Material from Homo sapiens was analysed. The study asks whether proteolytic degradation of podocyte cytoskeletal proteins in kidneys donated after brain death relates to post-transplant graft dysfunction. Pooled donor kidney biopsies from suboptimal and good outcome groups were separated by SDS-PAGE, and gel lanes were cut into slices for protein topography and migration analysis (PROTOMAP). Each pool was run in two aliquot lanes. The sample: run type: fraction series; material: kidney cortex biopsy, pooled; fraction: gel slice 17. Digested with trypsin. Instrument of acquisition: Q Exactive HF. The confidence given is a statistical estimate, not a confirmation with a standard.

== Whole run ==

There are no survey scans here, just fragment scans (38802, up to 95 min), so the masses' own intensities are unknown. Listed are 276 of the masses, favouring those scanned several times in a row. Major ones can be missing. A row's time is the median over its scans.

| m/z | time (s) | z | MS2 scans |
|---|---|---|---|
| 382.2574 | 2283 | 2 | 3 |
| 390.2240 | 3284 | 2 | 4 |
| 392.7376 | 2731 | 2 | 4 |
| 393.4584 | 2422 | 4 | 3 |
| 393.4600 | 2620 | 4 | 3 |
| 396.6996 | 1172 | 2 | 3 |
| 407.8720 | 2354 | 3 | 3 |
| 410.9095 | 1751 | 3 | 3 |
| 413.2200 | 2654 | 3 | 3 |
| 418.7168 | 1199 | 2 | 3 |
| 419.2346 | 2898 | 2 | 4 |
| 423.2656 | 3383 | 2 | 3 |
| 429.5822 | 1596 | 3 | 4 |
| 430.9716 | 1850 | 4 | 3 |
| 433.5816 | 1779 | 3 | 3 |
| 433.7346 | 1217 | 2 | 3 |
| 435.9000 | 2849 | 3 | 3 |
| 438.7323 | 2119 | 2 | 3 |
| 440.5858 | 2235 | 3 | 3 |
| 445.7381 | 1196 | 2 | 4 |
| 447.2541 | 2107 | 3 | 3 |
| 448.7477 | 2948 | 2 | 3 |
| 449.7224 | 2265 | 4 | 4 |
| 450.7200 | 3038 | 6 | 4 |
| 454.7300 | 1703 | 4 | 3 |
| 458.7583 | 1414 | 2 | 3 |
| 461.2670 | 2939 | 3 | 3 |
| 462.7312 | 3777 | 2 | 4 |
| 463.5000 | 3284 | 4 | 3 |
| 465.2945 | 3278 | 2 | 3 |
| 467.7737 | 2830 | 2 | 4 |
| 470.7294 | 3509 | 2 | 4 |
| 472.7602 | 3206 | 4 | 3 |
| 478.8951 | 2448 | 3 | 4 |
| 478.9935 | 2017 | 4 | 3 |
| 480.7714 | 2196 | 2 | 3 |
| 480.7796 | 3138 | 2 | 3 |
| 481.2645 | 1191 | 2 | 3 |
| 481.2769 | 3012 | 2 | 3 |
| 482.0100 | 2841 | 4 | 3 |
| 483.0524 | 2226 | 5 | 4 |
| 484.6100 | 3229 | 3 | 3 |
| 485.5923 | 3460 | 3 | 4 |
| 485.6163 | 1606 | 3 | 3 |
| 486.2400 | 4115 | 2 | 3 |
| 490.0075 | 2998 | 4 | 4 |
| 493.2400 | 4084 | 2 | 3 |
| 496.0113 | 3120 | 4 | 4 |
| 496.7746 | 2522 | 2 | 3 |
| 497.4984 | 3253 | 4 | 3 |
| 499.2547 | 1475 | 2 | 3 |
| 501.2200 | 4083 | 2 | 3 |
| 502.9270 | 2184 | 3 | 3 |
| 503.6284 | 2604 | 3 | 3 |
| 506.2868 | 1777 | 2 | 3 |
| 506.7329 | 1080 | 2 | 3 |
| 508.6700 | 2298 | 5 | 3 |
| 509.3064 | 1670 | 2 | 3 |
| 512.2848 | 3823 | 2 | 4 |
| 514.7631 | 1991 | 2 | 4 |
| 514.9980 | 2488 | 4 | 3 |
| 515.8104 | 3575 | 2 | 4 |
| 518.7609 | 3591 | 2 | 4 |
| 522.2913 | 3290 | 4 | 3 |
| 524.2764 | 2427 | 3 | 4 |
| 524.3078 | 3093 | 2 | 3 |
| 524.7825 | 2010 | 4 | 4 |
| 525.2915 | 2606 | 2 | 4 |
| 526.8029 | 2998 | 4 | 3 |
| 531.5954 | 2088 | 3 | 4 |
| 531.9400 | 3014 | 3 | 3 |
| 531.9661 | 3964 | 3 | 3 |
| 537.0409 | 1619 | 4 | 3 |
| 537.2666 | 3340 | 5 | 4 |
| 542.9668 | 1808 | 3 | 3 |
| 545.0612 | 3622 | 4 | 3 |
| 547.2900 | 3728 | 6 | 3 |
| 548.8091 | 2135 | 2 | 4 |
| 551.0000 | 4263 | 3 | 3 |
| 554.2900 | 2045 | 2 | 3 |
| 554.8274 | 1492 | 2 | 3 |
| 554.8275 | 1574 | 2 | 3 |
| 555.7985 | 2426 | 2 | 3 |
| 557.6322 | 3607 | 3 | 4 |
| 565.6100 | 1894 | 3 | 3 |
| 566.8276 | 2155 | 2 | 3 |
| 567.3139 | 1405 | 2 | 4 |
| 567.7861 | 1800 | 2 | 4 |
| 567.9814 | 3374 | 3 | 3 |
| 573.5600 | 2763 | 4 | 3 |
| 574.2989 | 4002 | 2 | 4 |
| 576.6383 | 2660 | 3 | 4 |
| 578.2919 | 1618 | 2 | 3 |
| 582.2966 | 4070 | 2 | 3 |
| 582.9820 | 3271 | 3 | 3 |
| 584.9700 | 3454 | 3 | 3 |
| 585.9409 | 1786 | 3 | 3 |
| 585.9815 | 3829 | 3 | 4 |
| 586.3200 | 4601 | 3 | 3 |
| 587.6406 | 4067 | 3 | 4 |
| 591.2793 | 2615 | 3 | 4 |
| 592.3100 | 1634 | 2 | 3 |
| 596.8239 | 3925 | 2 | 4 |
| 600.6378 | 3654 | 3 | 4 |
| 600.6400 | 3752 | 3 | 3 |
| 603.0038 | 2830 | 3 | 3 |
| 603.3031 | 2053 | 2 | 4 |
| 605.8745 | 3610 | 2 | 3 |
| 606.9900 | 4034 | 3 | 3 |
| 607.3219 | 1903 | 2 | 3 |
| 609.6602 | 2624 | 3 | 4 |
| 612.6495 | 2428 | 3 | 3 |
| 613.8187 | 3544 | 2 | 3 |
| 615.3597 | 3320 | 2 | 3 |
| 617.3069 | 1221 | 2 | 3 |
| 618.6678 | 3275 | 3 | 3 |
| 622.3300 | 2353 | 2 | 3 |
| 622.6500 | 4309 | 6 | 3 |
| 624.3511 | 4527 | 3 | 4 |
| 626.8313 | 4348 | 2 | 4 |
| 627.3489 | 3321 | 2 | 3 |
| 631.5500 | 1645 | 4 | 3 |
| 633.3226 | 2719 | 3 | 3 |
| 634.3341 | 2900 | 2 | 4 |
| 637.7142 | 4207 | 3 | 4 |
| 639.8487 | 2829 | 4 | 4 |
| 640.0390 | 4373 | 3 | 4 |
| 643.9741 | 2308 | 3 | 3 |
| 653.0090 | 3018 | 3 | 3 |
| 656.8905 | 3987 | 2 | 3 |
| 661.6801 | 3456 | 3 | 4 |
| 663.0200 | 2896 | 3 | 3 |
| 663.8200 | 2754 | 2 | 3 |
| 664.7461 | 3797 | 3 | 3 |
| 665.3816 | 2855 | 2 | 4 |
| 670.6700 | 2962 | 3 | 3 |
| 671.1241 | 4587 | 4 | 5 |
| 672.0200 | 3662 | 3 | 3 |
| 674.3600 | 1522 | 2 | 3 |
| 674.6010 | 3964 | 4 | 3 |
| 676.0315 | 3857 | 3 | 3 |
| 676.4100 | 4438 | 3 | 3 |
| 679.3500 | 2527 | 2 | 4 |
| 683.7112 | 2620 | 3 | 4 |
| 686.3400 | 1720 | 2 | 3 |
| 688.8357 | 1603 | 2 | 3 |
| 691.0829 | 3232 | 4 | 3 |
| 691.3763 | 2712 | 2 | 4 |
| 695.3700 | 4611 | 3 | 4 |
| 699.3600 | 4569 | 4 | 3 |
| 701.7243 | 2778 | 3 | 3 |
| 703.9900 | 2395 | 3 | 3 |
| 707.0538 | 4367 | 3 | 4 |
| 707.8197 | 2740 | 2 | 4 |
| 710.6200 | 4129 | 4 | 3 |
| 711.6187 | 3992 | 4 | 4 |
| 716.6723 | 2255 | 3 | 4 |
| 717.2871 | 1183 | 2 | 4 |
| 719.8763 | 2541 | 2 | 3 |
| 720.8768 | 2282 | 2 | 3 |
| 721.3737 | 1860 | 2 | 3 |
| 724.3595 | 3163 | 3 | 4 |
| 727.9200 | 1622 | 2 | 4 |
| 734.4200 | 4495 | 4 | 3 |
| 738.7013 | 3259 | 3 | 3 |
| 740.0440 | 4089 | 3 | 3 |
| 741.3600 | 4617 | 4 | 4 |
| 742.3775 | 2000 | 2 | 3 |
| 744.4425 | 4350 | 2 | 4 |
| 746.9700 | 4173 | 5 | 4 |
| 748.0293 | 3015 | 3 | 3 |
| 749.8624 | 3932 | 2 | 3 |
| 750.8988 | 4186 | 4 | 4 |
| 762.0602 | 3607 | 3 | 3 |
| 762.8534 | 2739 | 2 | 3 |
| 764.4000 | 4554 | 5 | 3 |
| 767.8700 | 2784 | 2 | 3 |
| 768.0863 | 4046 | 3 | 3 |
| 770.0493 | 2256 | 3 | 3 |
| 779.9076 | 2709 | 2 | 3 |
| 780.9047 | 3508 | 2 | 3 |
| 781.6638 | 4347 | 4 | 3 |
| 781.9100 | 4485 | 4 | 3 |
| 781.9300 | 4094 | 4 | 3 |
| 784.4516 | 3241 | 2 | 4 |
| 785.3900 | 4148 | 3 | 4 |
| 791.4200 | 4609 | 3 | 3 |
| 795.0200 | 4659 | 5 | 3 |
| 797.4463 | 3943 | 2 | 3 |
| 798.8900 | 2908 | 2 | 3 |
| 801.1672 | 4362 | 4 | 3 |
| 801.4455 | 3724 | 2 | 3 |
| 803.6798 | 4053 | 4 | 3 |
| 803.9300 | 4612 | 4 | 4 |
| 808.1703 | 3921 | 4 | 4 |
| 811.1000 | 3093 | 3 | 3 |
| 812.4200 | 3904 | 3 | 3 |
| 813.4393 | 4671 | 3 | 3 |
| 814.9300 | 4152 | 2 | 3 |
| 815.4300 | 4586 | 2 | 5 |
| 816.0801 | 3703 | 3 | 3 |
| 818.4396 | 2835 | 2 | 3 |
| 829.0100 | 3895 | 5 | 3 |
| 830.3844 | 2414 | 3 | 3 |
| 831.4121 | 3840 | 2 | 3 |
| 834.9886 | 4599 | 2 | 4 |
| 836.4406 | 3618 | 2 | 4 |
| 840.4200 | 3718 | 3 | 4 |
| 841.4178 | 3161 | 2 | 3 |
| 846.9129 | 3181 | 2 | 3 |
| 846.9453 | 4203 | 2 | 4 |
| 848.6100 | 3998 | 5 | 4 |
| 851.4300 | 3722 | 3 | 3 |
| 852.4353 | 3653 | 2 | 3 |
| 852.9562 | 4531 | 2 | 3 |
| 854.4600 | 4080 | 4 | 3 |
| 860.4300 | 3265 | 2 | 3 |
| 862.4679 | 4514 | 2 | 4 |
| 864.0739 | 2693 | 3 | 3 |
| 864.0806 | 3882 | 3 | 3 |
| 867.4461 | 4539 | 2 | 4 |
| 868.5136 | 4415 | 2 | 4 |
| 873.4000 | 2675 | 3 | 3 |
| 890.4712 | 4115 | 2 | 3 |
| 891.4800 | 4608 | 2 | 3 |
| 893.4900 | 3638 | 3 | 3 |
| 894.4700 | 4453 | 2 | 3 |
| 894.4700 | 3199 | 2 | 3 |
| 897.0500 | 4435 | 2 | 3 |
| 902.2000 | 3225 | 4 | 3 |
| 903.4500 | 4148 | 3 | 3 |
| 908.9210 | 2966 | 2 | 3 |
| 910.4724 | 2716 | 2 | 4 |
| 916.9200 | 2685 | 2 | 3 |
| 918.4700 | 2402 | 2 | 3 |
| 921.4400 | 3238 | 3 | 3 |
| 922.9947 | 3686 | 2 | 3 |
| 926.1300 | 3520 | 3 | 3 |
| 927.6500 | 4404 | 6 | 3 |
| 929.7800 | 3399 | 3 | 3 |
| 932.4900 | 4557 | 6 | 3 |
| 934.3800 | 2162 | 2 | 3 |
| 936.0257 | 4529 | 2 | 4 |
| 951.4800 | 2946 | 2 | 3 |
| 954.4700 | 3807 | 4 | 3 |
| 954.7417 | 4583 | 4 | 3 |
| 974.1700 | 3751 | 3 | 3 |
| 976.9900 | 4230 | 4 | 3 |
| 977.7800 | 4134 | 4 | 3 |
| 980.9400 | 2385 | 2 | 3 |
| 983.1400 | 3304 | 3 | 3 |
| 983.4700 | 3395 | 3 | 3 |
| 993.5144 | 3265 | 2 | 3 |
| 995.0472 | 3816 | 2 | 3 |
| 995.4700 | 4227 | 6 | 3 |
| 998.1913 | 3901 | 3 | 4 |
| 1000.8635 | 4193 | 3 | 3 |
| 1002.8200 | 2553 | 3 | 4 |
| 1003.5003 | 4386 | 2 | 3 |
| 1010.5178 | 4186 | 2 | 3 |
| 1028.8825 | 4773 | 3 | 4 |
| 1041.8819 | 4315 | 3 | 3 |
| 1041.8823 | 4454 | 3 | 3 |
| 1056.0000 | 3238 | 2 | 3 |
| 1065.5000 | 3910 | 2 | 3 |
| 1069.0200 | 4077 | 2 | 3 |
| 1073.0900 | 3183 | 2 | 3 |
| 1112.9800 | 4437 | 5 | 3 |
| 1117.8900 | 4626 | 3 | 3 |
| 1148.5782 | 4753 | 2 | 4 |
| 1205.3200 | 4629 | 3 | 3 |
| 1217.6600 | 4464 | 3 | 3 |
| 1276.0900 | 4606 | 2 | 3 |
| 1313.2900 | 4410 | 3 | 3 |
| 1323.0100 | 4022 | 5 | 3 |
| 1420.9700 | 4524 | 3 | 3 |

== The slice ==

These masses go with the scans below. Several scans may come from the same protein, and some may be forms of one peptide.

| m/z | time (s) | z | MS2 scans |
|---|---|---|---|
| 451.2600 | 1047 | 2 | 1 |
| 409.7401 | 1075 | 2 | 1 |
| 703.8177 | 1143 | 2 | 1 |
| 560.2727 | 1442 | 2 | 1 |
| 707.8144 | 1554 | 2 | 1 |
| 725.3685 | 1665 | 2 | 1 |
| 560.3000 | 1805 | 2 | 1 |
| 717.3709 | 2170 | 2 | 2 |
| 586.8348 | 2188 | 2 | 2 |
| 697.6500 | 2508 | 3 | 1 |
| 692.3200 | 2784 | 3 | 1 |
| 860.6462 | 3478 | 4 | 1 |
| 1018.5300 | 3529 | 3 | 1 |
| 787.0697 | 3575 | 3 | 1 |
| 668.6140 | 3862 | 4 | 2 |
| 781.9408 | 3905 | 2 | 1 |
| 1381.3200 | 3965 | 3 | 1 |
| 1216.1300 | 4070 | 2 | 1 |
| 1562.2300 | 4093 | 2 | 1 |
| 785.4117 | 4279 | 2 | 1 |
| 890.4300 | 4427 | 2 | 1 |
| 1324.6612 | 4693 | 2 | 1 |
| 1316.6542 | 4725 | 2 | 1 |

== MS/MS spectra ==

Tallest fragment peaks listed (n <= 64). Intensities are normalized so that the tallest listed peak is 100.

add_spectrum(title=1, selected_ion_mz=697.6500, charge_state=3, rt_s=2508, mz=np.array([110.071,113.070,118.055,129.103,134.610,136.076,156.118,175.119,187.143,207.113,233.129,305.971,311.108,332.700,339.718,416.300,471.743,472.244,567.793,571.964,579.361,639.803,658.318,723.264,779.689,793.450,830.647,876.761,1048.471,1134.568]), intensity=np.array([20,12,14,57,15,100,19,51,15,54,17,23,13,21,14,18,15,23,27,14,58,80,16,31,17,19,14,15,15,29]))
Interpretation: AYPYM(ox)EGEPEDDVYLKR - probable, 90%
Protein: Large ribosomal subunit protein uL1m (MRPL1, Q9BYD6)
Fragment assignments:
  136.076 imm Y
  175.119 y1
  207.113 a2
  311.108 int(YM(ox))
  339.718 y5 2+
  416.300 y3
  567.793 y9 2+
  579.361 y4
  723.264 int(PYM(ox)EGE)
  793.450 y6
  1134.568 y9

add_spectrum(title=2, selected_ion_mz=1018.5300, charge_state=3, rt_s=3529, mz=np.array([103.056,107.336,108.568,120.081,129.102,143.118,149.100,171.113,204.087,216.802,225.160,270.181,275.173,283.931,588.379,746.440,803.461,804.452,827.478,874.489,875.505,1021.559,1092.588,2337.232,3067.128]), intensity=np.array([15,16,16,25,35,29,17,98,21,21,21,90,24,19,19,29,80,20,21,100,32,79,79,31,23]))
Interpretation: VAVFTENASEVKIAEENGAAFAGGTSLIQK selected as M+2 - possible, 60%; alternatively VAVFTENASEVKIAEEN(deam)GAAFAGGTSLIQK selected as M+1 - unlikely, 25%
Protein: Large ribosomal subunit protein uL1m (MRPL1, Q9BYD6)
Fragment assignments (first sequence):
  120.081 imm F
  129.102 y1-H2O
  143.118 a2
  171.113 b2
  270.181 b3
  275.173 y2
  588.379 y5
  746.440 y7
  803.461 y8
  874.489 y9
  1021.559 y10
  1092.588 y11

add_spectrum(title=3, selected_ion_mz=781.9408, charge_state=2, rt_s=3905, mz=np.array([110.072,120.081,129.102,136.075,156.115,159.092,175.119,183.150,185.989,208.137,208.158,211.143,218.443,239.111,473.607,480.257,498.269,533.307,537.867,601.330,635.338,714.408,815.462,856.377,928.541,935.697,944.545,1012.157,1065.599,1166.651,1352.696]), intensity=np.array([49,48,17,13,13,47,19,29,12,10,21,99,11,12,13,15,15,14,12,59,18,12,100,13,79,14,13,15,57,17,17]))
Interpretation: (+26)-IAWTHITIPESLR - probable, 85%
Protein: Toll-interacting protein (TOLLIP, Q9H0E2)
Fragment assignments:
  110.072 imm H
  159.092 imm W
  175.119 y1
  183.150 a2
  211.143 b2
  480.257 b4-H2O
  498.269 b4
  533.307 y9 2+
  601.330 y5
  635.338 b5
  714.408 y6
  815.462 y7
  928.541 y8
  944.545 b8-H2O
  1065.599 y9
  1166.651 y10

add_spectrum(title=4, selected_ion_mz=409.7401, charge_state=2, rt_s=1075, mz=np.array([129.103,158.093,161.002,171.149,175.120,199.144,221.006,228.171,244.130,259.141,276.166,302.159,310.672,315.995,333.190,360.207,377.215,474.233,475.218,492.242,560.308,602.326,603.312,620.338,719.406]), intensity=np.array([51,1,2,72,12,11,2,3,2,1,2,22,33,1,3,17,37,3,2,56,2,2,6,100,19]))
Interpretation: VVKDTTR - confident, 99%
Protein: V-type proton ATPase subunit E 1 (ATP6V1E1, P36543)
Fragment assignments:
  158.093 y1-NH3
  171.149 a2
  175.120 y1
  199.144 b2
  228.171 int(VK)
  244.130 int(KD)
  259.141 y2-NH3
  276.166 y2
  302.159 y5-NH3 2+
  310.672 y5 2+
  360.207 y6 2+
  377.215 y3
  474.233 y4-H2O
  475.218 y4-NH3
  492.242 y4
  602.326 y5-H2O
  603.312 y5-NH3
  620.338 y5
  719.406 y6

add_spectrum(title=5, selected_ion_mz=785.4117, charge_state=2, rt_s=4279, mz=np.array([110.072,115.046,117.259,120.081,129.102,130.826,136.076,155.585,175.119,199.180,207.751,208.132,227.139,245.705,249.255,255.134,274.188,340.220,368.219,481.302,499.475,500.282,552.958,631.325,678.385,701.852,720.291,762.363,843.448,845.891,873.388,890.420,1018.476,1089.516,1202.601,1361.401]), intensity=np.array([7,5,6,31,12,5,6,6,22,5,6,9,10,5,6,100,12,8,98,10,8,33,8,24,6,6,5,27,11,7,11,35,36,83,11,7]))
Interpretation: (+26)-LDLIAQQMMPEVR - probable, 85%
Protein: V-type proton ATPase subunit E 1 (ATP6V1E1, P36543)
Fragment assignments:
  175.119 y1
  227.139 a2
  255.134 b2
  274.188 y2
  340.220 a3
  368.219 b3
  481.302 b4
  500.282 y4
  631.325 y5
  762.363 y6
  873.388 y7-NH3
  890.420 y7
  1018.476 y8
  1089.516 y9
  1202.601 y10

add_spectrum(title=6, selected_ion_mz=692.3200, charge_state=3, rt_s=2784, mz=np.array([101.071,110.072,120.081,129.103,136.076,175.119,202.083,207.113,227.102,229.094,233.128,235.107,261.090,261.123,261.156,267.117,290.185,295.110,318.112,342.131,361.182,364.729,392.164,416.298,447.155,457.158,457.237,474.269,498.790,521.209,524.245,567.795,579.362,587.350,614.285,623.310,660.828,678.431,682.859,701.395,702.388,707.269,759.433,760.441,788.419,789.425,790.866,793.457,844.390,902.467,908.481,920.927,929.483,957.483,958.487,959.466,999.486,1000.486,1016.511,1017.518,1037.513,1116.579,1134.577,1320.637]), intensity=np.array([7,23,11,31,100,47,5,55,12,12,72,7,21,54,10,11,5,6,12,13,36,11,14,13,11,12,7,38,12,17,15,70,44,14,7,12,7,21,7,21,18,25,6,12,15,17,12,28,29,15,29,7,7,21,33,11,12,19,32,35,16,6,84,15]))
Compared with scan 1, the neutral mass is about 15.99 Da lighter. Shared peaks include that scan's y1, y3, y4, y6, y9 and y9 2+.
Interpretation: AYPYMEGEPEDDVYLKR - confident, 99%
Protein: Large ribosomal subunit protein uL1m (MRPL1, Q9BYD6)
Fragment assignments:
  136.076 imm Y
  175.119 y1
  207.113 a2
  227.102 int(EP)
  233.128 int(YP-CO)
  235.107 b2
  261.090 int(ME)
  261.123 int(YP)
  267.117 int(YM-CO)
  290.185 y4 2+
  295.110 int(YM)
  318.112 int(MEG)
  342.131 int(PED)
  392.164 int(PYM)
  416.298 y3
  447.155 int(MEGE)
  457.158 int(PEDD)
  521.209 int(PYME)
  567.795 y9 2+
  579.362 y4
  614.285 y15 3+
  623.310 y10-H2O 2+
  660.828 y11 2+
  678.431 y5
  707.269 int(PYMEGE)
  790.866 y13 2+
  793.457 y6
  908.481 y7
  920.927 y15 2+
  1037.513 y8
  1116.579 y9-H2O
  1134.577 y9
  1320.637 y11

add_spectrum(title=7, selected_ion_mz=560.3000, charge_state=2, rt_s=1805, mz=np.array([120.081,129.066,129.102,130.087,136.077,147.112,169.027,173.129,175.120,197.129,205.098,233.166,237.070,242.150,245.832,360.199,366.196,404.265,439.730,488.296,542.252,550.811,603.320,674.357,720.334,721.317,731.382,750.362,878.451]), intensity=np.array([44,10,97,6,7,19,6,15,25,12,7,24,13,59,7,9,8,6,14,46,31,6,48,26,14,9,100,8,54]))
Interpretation: GALFGAN(deam)ANRK - confident, 98%
Protein: V-type proton ATPase subunit E 1 (ATP6V1E1, P36543)
Fragment assignments:
  120.081 imm F
  129.066 b2
  129.102 y1-H2O
  130.087 y1-NH3
  147.112 y1
  205.098 int(FG)
  242.150 b3
  366.196 y7 2+
  439.730 y8 2+
  488.296 y4
  603.320 y5
  674.357 y6
  731.382 y7
  878.451 y8

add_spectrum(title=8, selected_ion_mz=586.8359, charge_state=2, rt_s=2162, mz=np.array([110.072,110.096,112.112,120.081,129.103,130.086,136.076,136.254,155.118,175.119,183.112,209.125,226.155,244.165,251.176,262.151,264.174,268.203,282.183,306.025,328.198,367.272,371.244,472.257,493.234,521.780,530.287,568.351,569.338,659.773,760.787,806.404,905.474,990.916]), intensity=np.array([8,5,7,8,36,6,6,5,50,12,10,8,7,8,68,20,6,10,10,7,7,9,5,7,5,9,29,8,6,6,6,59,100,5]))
Interpretation: (+26)-IKVSNTLESR - probable, 85%
Protein: V-type proton ATPase subunit E 1 (ATP6V1E1, P36543) (or a close relative)
Fragment assignments:
  112.112 a1
  175.119 y1
  251.176 b2-NH3
  262.151 y2
  268.203 b2
  367.272 b3
  568.351 b5
  806.404 y7
  905.474 y8

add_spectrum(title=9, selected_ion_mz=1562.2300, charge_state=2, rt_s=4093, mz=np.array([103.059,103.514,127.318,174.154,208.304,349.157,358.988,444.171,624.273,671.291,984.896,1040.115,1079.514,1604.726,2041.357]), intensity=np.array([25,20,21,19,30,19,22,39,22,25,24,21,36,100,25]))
Interpretation: NDVDVQIDQESYLPEDIAGGVEIYNGDR - possible, 60%
Protein: V-type proton ATPase subunit E 1 (ATP6V1E1, P36543), if the peptide is right
Fragment assignments:
  444.171 b4
  624.273 y5
  671.291 b6
  1079.514 y10
  1604.726 y15

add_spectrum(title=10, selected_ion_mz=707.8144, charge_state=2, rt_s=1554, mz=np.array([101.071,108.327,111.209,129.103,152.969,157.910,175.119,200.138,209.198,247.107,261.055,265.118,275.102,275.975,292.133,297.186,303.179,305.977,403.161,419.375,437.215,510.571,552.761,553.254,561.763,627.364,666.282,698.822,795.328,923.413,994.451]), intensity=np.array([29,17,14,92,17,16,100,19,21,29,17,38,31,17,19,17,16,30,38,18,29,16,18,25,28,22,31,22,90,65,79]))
Interpretation: EYQAKENDFDR - confident, 99%
Protein: Coatomer subunit epsilon (COPE, O14579)
Fragment assignments:
  101.071 imm Q
  175.119 y1
  200.138 int(AK)
  265.118 a2
  275.102 b2-H2O
  403.161 b3-H2O
  437.215 y3
  552.761 y9-H2O 2+
  553.254 y9-NH3 2+
  561.763 y9 2+
  666.282 y5
  795.328 y6
  994.451 y8

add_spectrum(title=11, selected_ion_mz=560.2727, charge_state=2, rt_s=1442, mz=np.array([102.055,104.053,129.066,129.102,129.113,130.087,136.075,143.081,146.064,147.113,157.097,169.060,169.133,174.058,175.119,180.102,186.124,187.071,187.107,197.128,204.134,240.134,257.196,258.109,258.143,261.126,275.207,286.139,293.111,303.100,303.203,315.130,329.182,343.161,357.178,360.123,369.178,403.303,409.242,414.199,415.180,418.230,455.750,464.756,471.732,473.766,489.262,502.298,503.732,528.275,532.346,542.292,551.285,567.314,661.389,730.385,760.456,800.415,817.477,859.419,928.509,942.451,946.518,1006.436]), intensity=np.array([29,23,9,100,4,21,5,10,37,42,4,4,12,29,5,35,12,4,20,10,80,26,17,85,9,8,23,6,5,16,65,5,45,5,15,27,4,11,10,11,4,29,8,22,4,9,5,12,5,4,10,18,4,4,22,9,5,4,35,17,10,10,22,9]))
Interpretation: IM(ox)EYYEKK - confident, 99%
Protein: V-type proton ATPase subunit E 1 (ATP6V1E1, P36543) (or a close relative)
Fragment assignments:
  102.055 imm E
  104.053 imm M
  129.102 y1-H2O
  130.087 y1-NH3
  136.075 imm Y
  147.113 y1
  197.128 b2-CH4SO
  257.196 y2-H2O
  261.126 b2
  275.207 y2
  357.178 y5-NH3 2+
  471.732 y7-CH4SO 2+
  503.732 y7 2+
  528.275 precursor-CH4SO 2+
  567.314 y4
  859.419 y6
  942.451 y7-CH4SO

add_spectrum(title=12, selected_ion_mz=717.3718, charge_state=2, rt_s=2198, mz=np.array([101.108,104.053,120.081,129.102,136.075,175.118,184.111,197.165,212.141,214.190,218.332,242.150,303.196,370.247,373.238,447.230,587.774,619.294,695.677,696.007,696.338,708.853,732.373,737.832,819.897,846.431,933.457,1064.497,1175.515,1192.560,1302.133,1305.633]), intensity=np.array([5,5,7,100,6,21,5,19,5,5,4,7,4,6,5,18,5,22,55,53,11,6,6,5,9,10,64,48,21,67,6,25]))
Interpretation: KIQMSNLMNQAR - confident, 99%
Protein: V-type proton ATPase subunit E 1 (ATP6V1E1, P36543)
Fragment assignments:
  101.108 a1
  104.053 imm M
  175.118 y1
  214.190 a2
  242.150 int(IQ)
  370.247 b3
  587.774 y10-H2O 2+
  619.294 y5
  708.853 precursor-NH3 2+
  732.373 y6
  846.431 y7
  933.457 y8
  1064.497 y9
  1175.515 y10-NH3
  1192.560 y10
  1305.633 y11

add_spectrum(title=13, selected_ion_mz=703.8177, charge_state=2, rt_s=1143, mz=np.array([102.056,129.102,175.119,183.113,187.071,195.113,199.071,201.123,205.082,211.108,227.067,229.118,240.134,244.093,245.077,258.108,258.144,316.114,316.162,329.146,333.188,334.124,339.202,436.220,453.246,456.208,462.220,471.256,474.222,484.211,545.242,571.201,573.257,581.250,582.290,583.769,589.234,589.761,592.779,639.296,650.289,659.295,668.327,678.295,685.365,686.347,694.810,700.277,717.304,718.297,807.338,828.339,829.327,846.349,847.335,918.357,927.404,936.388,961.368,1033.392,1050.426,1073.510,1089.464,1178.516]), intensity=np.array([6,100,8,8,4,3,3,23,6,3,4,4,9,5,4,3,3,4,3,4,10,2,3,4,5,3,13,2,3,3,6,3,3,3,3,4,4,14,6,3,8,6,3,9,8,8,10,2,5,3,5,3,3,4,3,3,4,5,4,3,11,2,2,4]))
Interpretation: EVKNEESEKEDA - confident, 99%
Protein: Large ribosomal subunit protein uL1m (MRPL1, Q9BYD6)
Fragment assignments:
  102.056 a1
  187.071 y2-H2O
  201.123 a2
  205.082 y2
  211.108 b2-H2O
  227.067 int(ED-H2O)
  229.118 b2
  240.134 int(EK-H2O)
  244.093 int(NE)
  245.077 int(ED)
  258.144 int(EK)
  316.114 y3-H2O
  334.124 y3
  339.202 b3-H2O
  453.246 b4-H2O
  462.220 y4
  471.256 b4
  474.222 int(ESEK)
  573.257 y5-H2O
  581.250 y10-NH3 2+
  582.290 b5-H2O
  589.761 y10 2+
  592.779 b10-H2O 2+
  639.296 y11 2+
  650.289 b11-H2O 2+
  659.295 b11 2+
  678.295 y6
  694.810 precursor-H2O 2+
  807.338 y7
  927.404 b8-H2O
  936.388 y8
  1033.392 y9-NH3
  1050.426 y9
  1073.510 b9
  1178.516 y10

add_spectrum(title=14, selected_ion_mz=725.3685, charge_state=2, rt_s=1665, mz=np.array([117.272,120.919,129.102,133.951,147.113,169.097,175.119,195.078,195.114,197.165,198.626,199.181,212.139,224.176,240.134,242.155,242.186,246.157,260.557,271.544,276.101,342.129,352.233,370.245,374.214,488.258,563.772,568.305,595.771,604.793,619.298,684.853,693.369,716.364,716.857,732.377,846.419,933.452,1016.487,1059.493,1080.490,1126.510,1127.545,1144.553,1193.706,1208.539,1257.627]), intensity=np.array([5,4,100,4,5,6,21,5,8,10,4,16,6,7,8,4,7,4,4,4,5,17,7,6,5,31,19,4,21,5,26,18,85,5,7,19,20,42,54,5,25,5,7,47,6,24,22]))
Compared with scan 12, the neutral mass is about 15.99 Da heavier. Recurring here: that scan's b3, y1, y5, y6, y7 and y8. Shifted by that mass: that scan's y9 to 1080.490, y10 to 1208.539.
Interpretation: KIQM(ox)SNLMNQAR - confident, 99%
Protein: V-type proton ATPase subunit E 1 (ATP6V1E1, P36543)
Fragment assignments:
  175.119 y1
  224.176 b2-H2O
  242.186 b2
  246.157 y2
  352.233 b3-H2O
  370.245 b3
  374.214 y3
  488.258 y4
  595.771 y10-H2O 2+
  619.298 y5
  693.369 precursor-CH4SO 2+
  716.364 precursor-H2O 2+
  716.857 precursor-NH3 2+
  732.377 y6
  846.419 y7
  933.452 y8
  1016.487 y9-CH4SO
  1059.493 b9-NH3
  1080.490 y9
  1144.553 y10-CH4SO
  1208.539 y10

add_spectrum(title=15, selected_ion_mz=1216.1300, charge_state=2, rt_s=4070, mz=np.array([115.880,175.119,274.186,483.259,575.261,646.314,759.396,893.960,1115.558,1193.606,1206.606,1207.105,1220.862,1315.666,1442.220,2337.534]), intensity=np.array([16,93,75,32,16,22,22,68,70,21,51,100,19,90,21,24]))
Interpretation: VSNTLESRLDLIAQQMMPEVR selected as M+1 - possible, 60%
Protein: V-type proton ATPase subunit E 1 (ATP6V1E1, P36543), if the peptide is right
Fragment assignments:
  175.119 y1
  274.186 y2
  483.259 y4-NH3
  893.960 y15 2+
  1115.558 b10
  1206.606 precursor-H2O 2+
  1207.105 precursor-NH3 2+
  1315.666 y11

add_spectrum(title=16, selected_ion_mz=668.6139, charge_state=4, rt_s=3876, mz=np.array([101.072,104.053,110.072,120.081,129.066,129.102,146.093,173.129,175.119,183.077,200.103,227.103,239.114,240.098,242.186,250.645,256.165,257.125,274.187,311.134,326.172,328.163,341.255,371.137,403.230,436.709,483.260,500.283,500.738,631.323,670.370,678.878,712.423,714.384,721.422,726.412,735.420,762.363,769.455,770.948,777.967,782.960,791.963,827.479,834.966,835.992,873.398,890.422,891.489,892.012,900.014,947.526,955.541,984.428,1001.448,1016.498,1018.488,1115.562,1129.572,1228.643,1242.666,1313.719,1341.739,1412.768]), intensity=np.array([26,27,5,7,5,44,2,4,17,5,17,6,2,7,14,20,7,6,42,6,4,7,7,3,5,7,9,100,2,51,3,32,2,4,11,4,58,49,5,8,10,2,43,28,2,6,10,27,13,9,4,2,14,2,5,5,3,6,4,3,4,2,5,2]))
Against scan 5, this peptide measures about 1101.62 Da heavier. Recurring here: that scan's y1, y2, y4, y5, y6, y7 and y8.
Interpretation: IKVSNTLESRLDLIAQQMMPEVR - confident, 99%
Protein: V-type proton ATPase subunit E 1 (ATP6V1E1, P36543)
Fragment assignments:
  101.072 imm Q
  104.053 imm M
  175.119 y1
  200.103 int(AQ)
  227.103 int(PE)
  242.186 b2
  250.645 y4 2+
  257.125 int(QQ)
  274.187 y2
  326.172 int(PEV)
  328.163 int(AQQ)
  341.255 b3
  403.230 y3
  436.709 y7-H2O 2+
  483.260 y4-NH3
  500.283 y4
  500.738 y8-H2O 2+
  631.323 y5
  670.370 b12-NH3 2+
  678.878 b12 2+
  726.412 b13-H2O 2+
  735.420 b13 2+
  762.363 y6
  782.960 b14-H2O 2+
  791.963 b14 2+
  827.479 b15 2+
  873.398 y7-NH3
  890.422 y7
  955.541 b17 2+
  1001.448 y8-NH3
  1018.488 y8

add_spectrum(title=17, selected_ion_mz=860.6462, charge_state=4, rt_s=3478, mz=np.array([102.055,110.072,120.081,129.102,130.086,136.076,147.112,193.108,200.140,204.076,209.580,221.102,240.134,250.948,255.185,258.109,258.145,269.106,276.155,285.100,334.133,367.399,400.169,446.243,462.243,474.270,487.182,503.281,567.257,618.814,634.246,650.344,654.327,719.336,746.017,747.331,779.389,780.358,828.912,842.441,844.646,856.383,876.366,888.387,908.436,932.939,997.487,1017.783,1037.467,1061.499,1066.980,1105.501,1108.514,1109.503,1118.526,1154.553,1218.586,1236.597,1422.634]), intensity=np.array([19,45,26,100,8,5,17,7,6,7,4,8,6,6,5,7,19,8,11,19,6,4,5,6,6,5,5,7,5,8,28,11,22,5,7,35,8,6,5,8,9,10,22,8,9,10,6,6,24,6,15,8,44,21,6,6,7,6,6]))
Interpretation: HM(ox)MAFIEQEANEKAEEIDAKAEEEFNIEK - likely, 75%; alternatively HMM(ox)AFIEQEANEKAEEIDAKAEEEFNIEK - unlikely, 25%
Protein: V-type proton ATPase subunit E 1 (ATP6V1E1, P36543) (or a close relative)
Fragment assignments (first sequence):
  102.055 imm E
  110.072 imm H
  120.081 imm F
  129.102 y1-H2O
  130.086 y1-NH3
  147.112 y1
  200.140 int(KA)
  221.102 b2-CH4SO
  258.109 int(EQ)
  258.145 y2-H2O
  276.155 y2
  285.100 b2
  487.182 b4
  503.281 y4
  618.814 y10 2+
  634.246 b5
  650.344 y5
  654.327 y11 2+
  719.336 a6
  746.017 y19 3+
  747.331 b6
  779.389 y6
  844.646 precursor-CH4SO 4+
  856.383 precursor-NH3 4+
  876.366 b7
  888.387 b15 2+
  908.436 y7
  932.939 y16 2+
  1017.783 b26 3+
  1037.467 y8
  1061.499 y18 2+
  1066.980 b18 2+
  1108.514 y9
  1118.526 y19 2+
  1218.586 y21 2+
  1236.597 y10

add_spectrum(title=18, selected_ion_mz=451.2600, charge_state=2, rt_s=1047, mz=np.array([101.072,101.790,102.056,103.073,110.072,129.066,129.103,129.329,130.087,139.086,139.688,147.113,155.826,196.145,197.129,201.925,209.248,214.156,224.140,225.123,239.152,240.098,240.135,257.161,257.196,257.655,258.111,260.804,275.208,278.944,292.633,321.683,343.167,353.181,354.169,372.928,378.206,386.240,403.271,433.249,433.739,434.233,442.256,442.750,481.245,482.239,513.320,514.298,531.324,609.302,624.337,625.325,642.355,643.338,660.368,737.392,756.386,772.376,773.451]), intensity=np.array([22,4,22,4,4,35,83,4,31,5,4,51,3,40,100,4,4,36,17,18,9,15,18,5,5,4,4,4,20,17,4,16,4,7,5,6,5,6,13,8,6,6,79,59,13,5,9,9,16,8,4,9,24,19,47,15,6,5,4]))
Interpretation: QIEQQKK - confident, 99%
Protein: V-type proton ATPase subunit E 1 (ATP6V1E1, P36543) (or a close relative)
Fragment assignments:
  101.072 a1
  102.056 imm E
  129.103 y1-H2O
  130.087 y1-NH3
  147.113 y1
  214.156 a2
  224.140 b2-H2O
  225.123 b2-NH3
  240.098 int(EQ-H2O)
  257.161 int(QK)
  257.196 y2-H2O
  257.655 y4-NH3 2+
  258.111 int(EQ)
  275.208 y2
  321.683 y5-H2O 2+
  353.181 b3-H2O
  354.169 b3-NH3
  378.206 b6 2+
  386.240 y3-NH3
  403.271 y3
  442.256 precursor-H2O 2+
  442.750 precursor-NH3 2+
  481.245 b4-H2O
  514.298 y4-NH3
  531.324 y4
  609.302 b5-H2O
  642.355 y5-H2O
  643.338 y5-NH3
  660.368 y5
  737.392 b6-H2O
  773.451 y6

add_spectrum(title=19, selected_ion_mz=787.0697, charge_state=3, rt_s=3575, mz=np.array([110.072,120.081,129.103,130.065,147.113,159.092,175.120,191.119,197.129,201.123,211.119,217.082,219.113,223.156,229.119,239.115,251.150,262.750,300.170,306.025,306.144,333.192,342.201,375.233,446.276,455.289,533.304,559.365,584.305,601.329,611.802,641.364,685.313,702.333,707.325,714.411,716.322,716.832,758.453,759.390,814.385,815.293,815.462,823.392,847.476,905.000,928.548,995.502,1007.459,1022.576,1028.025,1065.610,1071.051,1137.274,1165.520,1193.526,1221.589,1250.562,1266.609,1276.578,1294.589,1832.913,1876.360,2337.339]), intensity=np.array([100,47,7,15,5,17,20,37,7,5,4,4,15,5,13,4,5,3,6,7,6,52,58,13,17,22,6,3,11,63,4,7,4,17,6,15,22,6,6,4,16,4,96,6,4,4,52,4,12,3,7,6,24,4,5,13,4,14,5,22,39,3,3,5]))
Against scan 3, this peptide measures about 796.32 Da heavier. Recurring here: that scan's y1, y5, y6, y7, y8, y9 and y9 2+. Moved by the same mass: scan 3's b2 to 1007.459 (b9 here), b4 to 1294.589 (b11 here).
Interpretation: AFSMDDRIAWTHITIPESLR - confident, 99%
Protein: Toll-interacting protein (TOLLIP, Q9H0E2)
Fragment assignments:
  110.072 imm H
  120.081 imm F
  159.092 imm W
  175.120 y1
  191.119 a2
  201.123 int(SL)
  211.119 int(TH-CO)
  217.082 int(ES)
  219.113 b2
  223.156 int(HI-CO)
  239.115 int(TH)
  251.150 int(HI)
  306.144 b3
  375.233 y3
  533.304 y9 2+
  584.305 y5-NH3
  601.329 y5
  707.325 b12-H2O 2+
  714.411 y6
  716.322 b12 2+
  814.385 b14-H2O 2+
  815.462 y7
  823.392 b14 2+
  928.548 y8
  1007.459 b9
  1065.610 y9
  1071.051 y18 2+
  1193.526 b10
  1276.578 b11-H2O
  1294.589 b11

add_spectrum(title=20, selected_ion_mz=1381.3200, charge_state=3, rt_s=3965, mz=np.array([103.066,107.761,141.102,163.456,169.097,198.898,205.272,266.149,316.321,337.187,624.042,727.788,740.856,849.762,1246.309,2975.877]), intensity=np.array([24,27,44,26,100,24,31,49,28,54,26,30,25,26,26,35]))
Interpretation: APPAPGPASGGSGEVDELFDVKNAFYIGSYQQC(cam)INEAQR selected as M+2 - unlikely, 35%; alternatively APPAPGPASGGSGEVDELFDVKN(deam)AFYIGSYQQC(cam)INEAQR selected as M+1 - unlikely, 10%; alternatively APPAPGPASGGSGEVDELFDVKNAFYIGSYQQC(cam)IN(deam)EAQR selected as M+1 - unlikely, 10%
Protein: Coatomer subunit epsilon (COPE, O14579), if the peptide is right
Fragment assignments (first sequence):
  141.102 a2
  169.097 b2
  266.149 b3
  337.187 b4

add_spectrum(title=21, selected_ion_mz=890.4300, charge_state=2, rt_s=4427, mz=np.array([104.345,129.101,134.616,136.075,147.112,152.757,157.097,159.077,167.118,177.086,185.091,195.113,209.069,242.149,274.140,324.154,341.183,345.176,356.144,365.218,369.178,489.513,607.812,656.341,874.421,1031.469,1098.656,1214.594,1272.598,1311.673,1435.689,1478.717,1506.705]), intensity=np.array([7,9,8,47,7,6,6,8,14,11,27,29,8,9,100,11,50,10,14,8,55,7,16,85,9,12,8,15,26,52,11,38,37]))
Interpretation: (ac)-ENDFDRLVLQYAPSA - unlikely, 30%
Protein: Coatomer subunit epsilon (COPE, O14579), if the peptide is right
Fragment assignments:
  136.075 imm Y
  159.077 y2-H2O
  177.086 y2
  274.140 y3
  345.176 y4
  1031.469 b8
  1272.598 b10
  1435.689 b11
  1478.717 a12
  1506.705 b12

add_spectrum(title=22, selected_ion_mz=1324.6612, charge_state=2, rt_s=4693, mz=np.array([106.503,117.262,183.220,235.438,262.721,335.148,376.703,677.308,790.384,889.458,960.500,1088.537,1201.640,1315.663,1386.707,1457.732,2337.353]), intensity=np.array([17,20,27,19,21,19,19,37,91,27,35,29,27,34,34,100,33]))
Interpretation: IATLDM(ox)SSDQIAANLQAVINEVC(cam)R - probable, 90%
Protein: Large ribosomal subunit protein uL1m (MRPL1, Q9BYD6)
Fragment assignments:
  335.148 y2
  677.308 y5
  790.384 y6
  889.458 y7
  960.500 y8
  1088.537 y9
  1201.640 y10
  1315.663 y11
  1386.707 y12
  1457.732 y13

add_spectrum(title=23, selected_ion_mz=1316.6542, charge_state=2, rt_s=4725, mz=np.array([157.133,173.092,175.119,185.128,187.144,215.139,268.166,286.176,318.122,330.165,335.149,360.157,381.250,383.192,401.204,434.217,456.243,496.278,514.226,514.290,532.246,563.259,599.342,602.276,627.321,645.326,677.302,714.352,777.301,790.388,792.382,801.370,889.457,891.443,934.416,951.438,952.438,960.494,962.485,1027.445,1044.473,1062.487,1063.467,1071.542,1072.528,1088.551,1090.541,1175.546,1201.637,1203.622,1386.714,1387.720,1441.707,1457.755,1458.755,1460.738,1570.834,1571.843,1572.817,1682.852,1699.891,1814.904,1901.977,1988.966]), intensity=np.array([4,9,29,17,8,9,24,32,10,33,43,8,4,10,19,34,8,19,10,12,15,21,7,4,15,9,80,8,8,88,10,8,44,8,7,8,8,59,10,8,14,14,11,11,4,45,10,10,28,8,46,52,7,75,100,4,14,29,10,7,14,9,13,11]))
Against scan 22, the neutral mass is about 16.01 Da lighter. Shared peaks include that scan's y5, y6, y7, y8, y9, y10, y12 and y13.
Interpretation: IATLDMSSDQIAANLQAVINEVC(cam)R - confident, 99%
Protein: Large ribosomal subunit protein uL1m (MRPL1, Q9BYD6)
Fragment assignments:
  157.133 a2
  173.092 int(AT)
  175.119 y1
  185.128 b2
  187.144 int(TL-CO)
  215.139 int(TL)
  268.166 b3-H2O
  286.176 b3
  318.122 y2-NH3
  330.165 int(TLD)
  335.149 y2
  360.157 int(LDM)
  381.250 b4-H2O
  401.204 int(ATLD)
  434.217 y3
  456.243 int(VINE)
  496.278 b5-H2O
  514.290 b5
  563.259 y4
  627.321 b6-H2O
  645.326 b6
  677.302 y5
  714.352 b7-H2O
  790.388 y6
  889.457 y7
  934.416 b9
  960.494 y8
  1044.473 b10-H2O
  1062.487 b10
  1088.551 y9
  1201.637 y10
  1386.714 y12
  1387.720 y12 isotope
  1457.755 y13
  1458.755 y13 isotope
  1570.834 y14

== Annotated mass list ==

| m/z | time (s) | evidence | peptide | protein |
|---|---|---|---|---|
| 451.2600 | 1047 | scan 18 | QIEQQKK | ATP6V1E1 (or a close relative) |
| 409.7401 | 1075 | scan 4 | VVKDTTR | ATP6V1E1 |
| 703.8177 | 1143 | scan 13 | EVKNEESEKEDA | MRPL1 |
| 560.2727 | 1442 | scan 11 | IM(ox)EYYEKK | ATP6V1E1 (or a close relative) |
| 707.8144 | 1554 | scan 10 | EYQAKENDFDR | COPE |
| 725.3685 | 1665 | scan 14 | KIQM(ox)SNLMNQAR | ATP6V1E1 |
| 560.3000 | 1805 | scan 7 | GALFGAN(deam)ANRK | ATP6V1E1 |
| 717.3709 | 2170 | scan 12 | KIQMSNLMNQAR | ATP6V1E1 |
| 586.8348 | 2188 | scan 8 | (+26)-IKVSNTLESR | ATP6V1E1 (or a close relative) |
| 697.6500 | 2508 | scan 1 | AYPYM(ox)EGEPEDDVYLKR | MRPL1 |
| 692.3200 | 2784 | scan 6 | AYPYMEGEPEDDVYLKR | MRPL1 |
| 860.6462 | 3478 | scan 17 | HM(ox)MAFIEQEANEKAEEIDAKAEEEFNIEK (site uncertain) | ATP6V1E1 (or a close relative) |
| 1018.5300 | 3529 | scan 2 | VAVFTENASEVKIAEENGAAFAGGTSLIQK selected as M+2 (uncertain) | MRPL1 |
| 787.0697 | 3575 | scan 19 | AFSMDDRIAWTHITIPESLR | TOLLIP |
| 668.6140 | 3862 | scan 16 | IKVSNTLESRLDLIAQQMMPEVR | ATP6V1E1 |
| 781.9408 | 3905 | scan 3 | (+26)-IAWTHITIPESLR | TOLLIP |
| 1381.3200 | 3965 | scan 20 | APPAPGPASGGSGEVDELFDVKNAFYIGSYQQC(cam)INEAQR selected as M+2 (only a guess) | COPE, if the peptide is right |
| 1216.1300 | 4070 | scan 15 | VSNTLESRLDLIAQQMMPEVR selected as M+1 (uncertain) | ATP6V1E1, if the peptide is right |
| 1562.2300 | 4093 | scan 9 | NDVDVQIDQESYLPEDIAGGVEIYNGDR (uncertain) | ATP6V1E1, if the peptide is right |
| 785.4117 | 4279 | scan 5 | (+26)-LDLIAQQMMPEVR | ATP6V1E1 |
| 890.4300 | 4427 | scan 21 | (ac)-ENDFDRLVLQYAPSA (only a guess) | COPE, if the peptide is right |
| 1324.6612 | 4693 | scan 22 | IATLDM(ox)SSDQIAANLQAVINEVC(cam)R | MRPL1 |
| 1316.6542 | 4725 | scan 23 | IATLDMSSDQIAANLQAVINEVC(cam)R | MRPL1 |

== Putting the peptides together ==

- Scans 1, 2, 6, 13, 22 and 23: 4 peptides of Large ribosomal subunit protein uL1m (MRPL1, Q9BYD6). These scans cover residues 74-90, 157-186, 257-280 and 314-325 of its 325 residues.
- Scans 3 and 19: 2 peptides of Toll-interacting protein (TOLLIP, Q9H0E2). These scans cover residues 124-143 of its 274 residues.
- Scans 4, 5, 7, 8, 11, 12, 14, 16, 17 and 18: 9 peptides of V-type proton ATPase subunit E 1 (ATP6V1E1, P36543). These scans cover residues 14-42, 53-60, 63-80, 105-111 and 190-223 of its 226 residues. 4 of the peptides could also come from a close relative. Scans 9 and 15 may belong here too.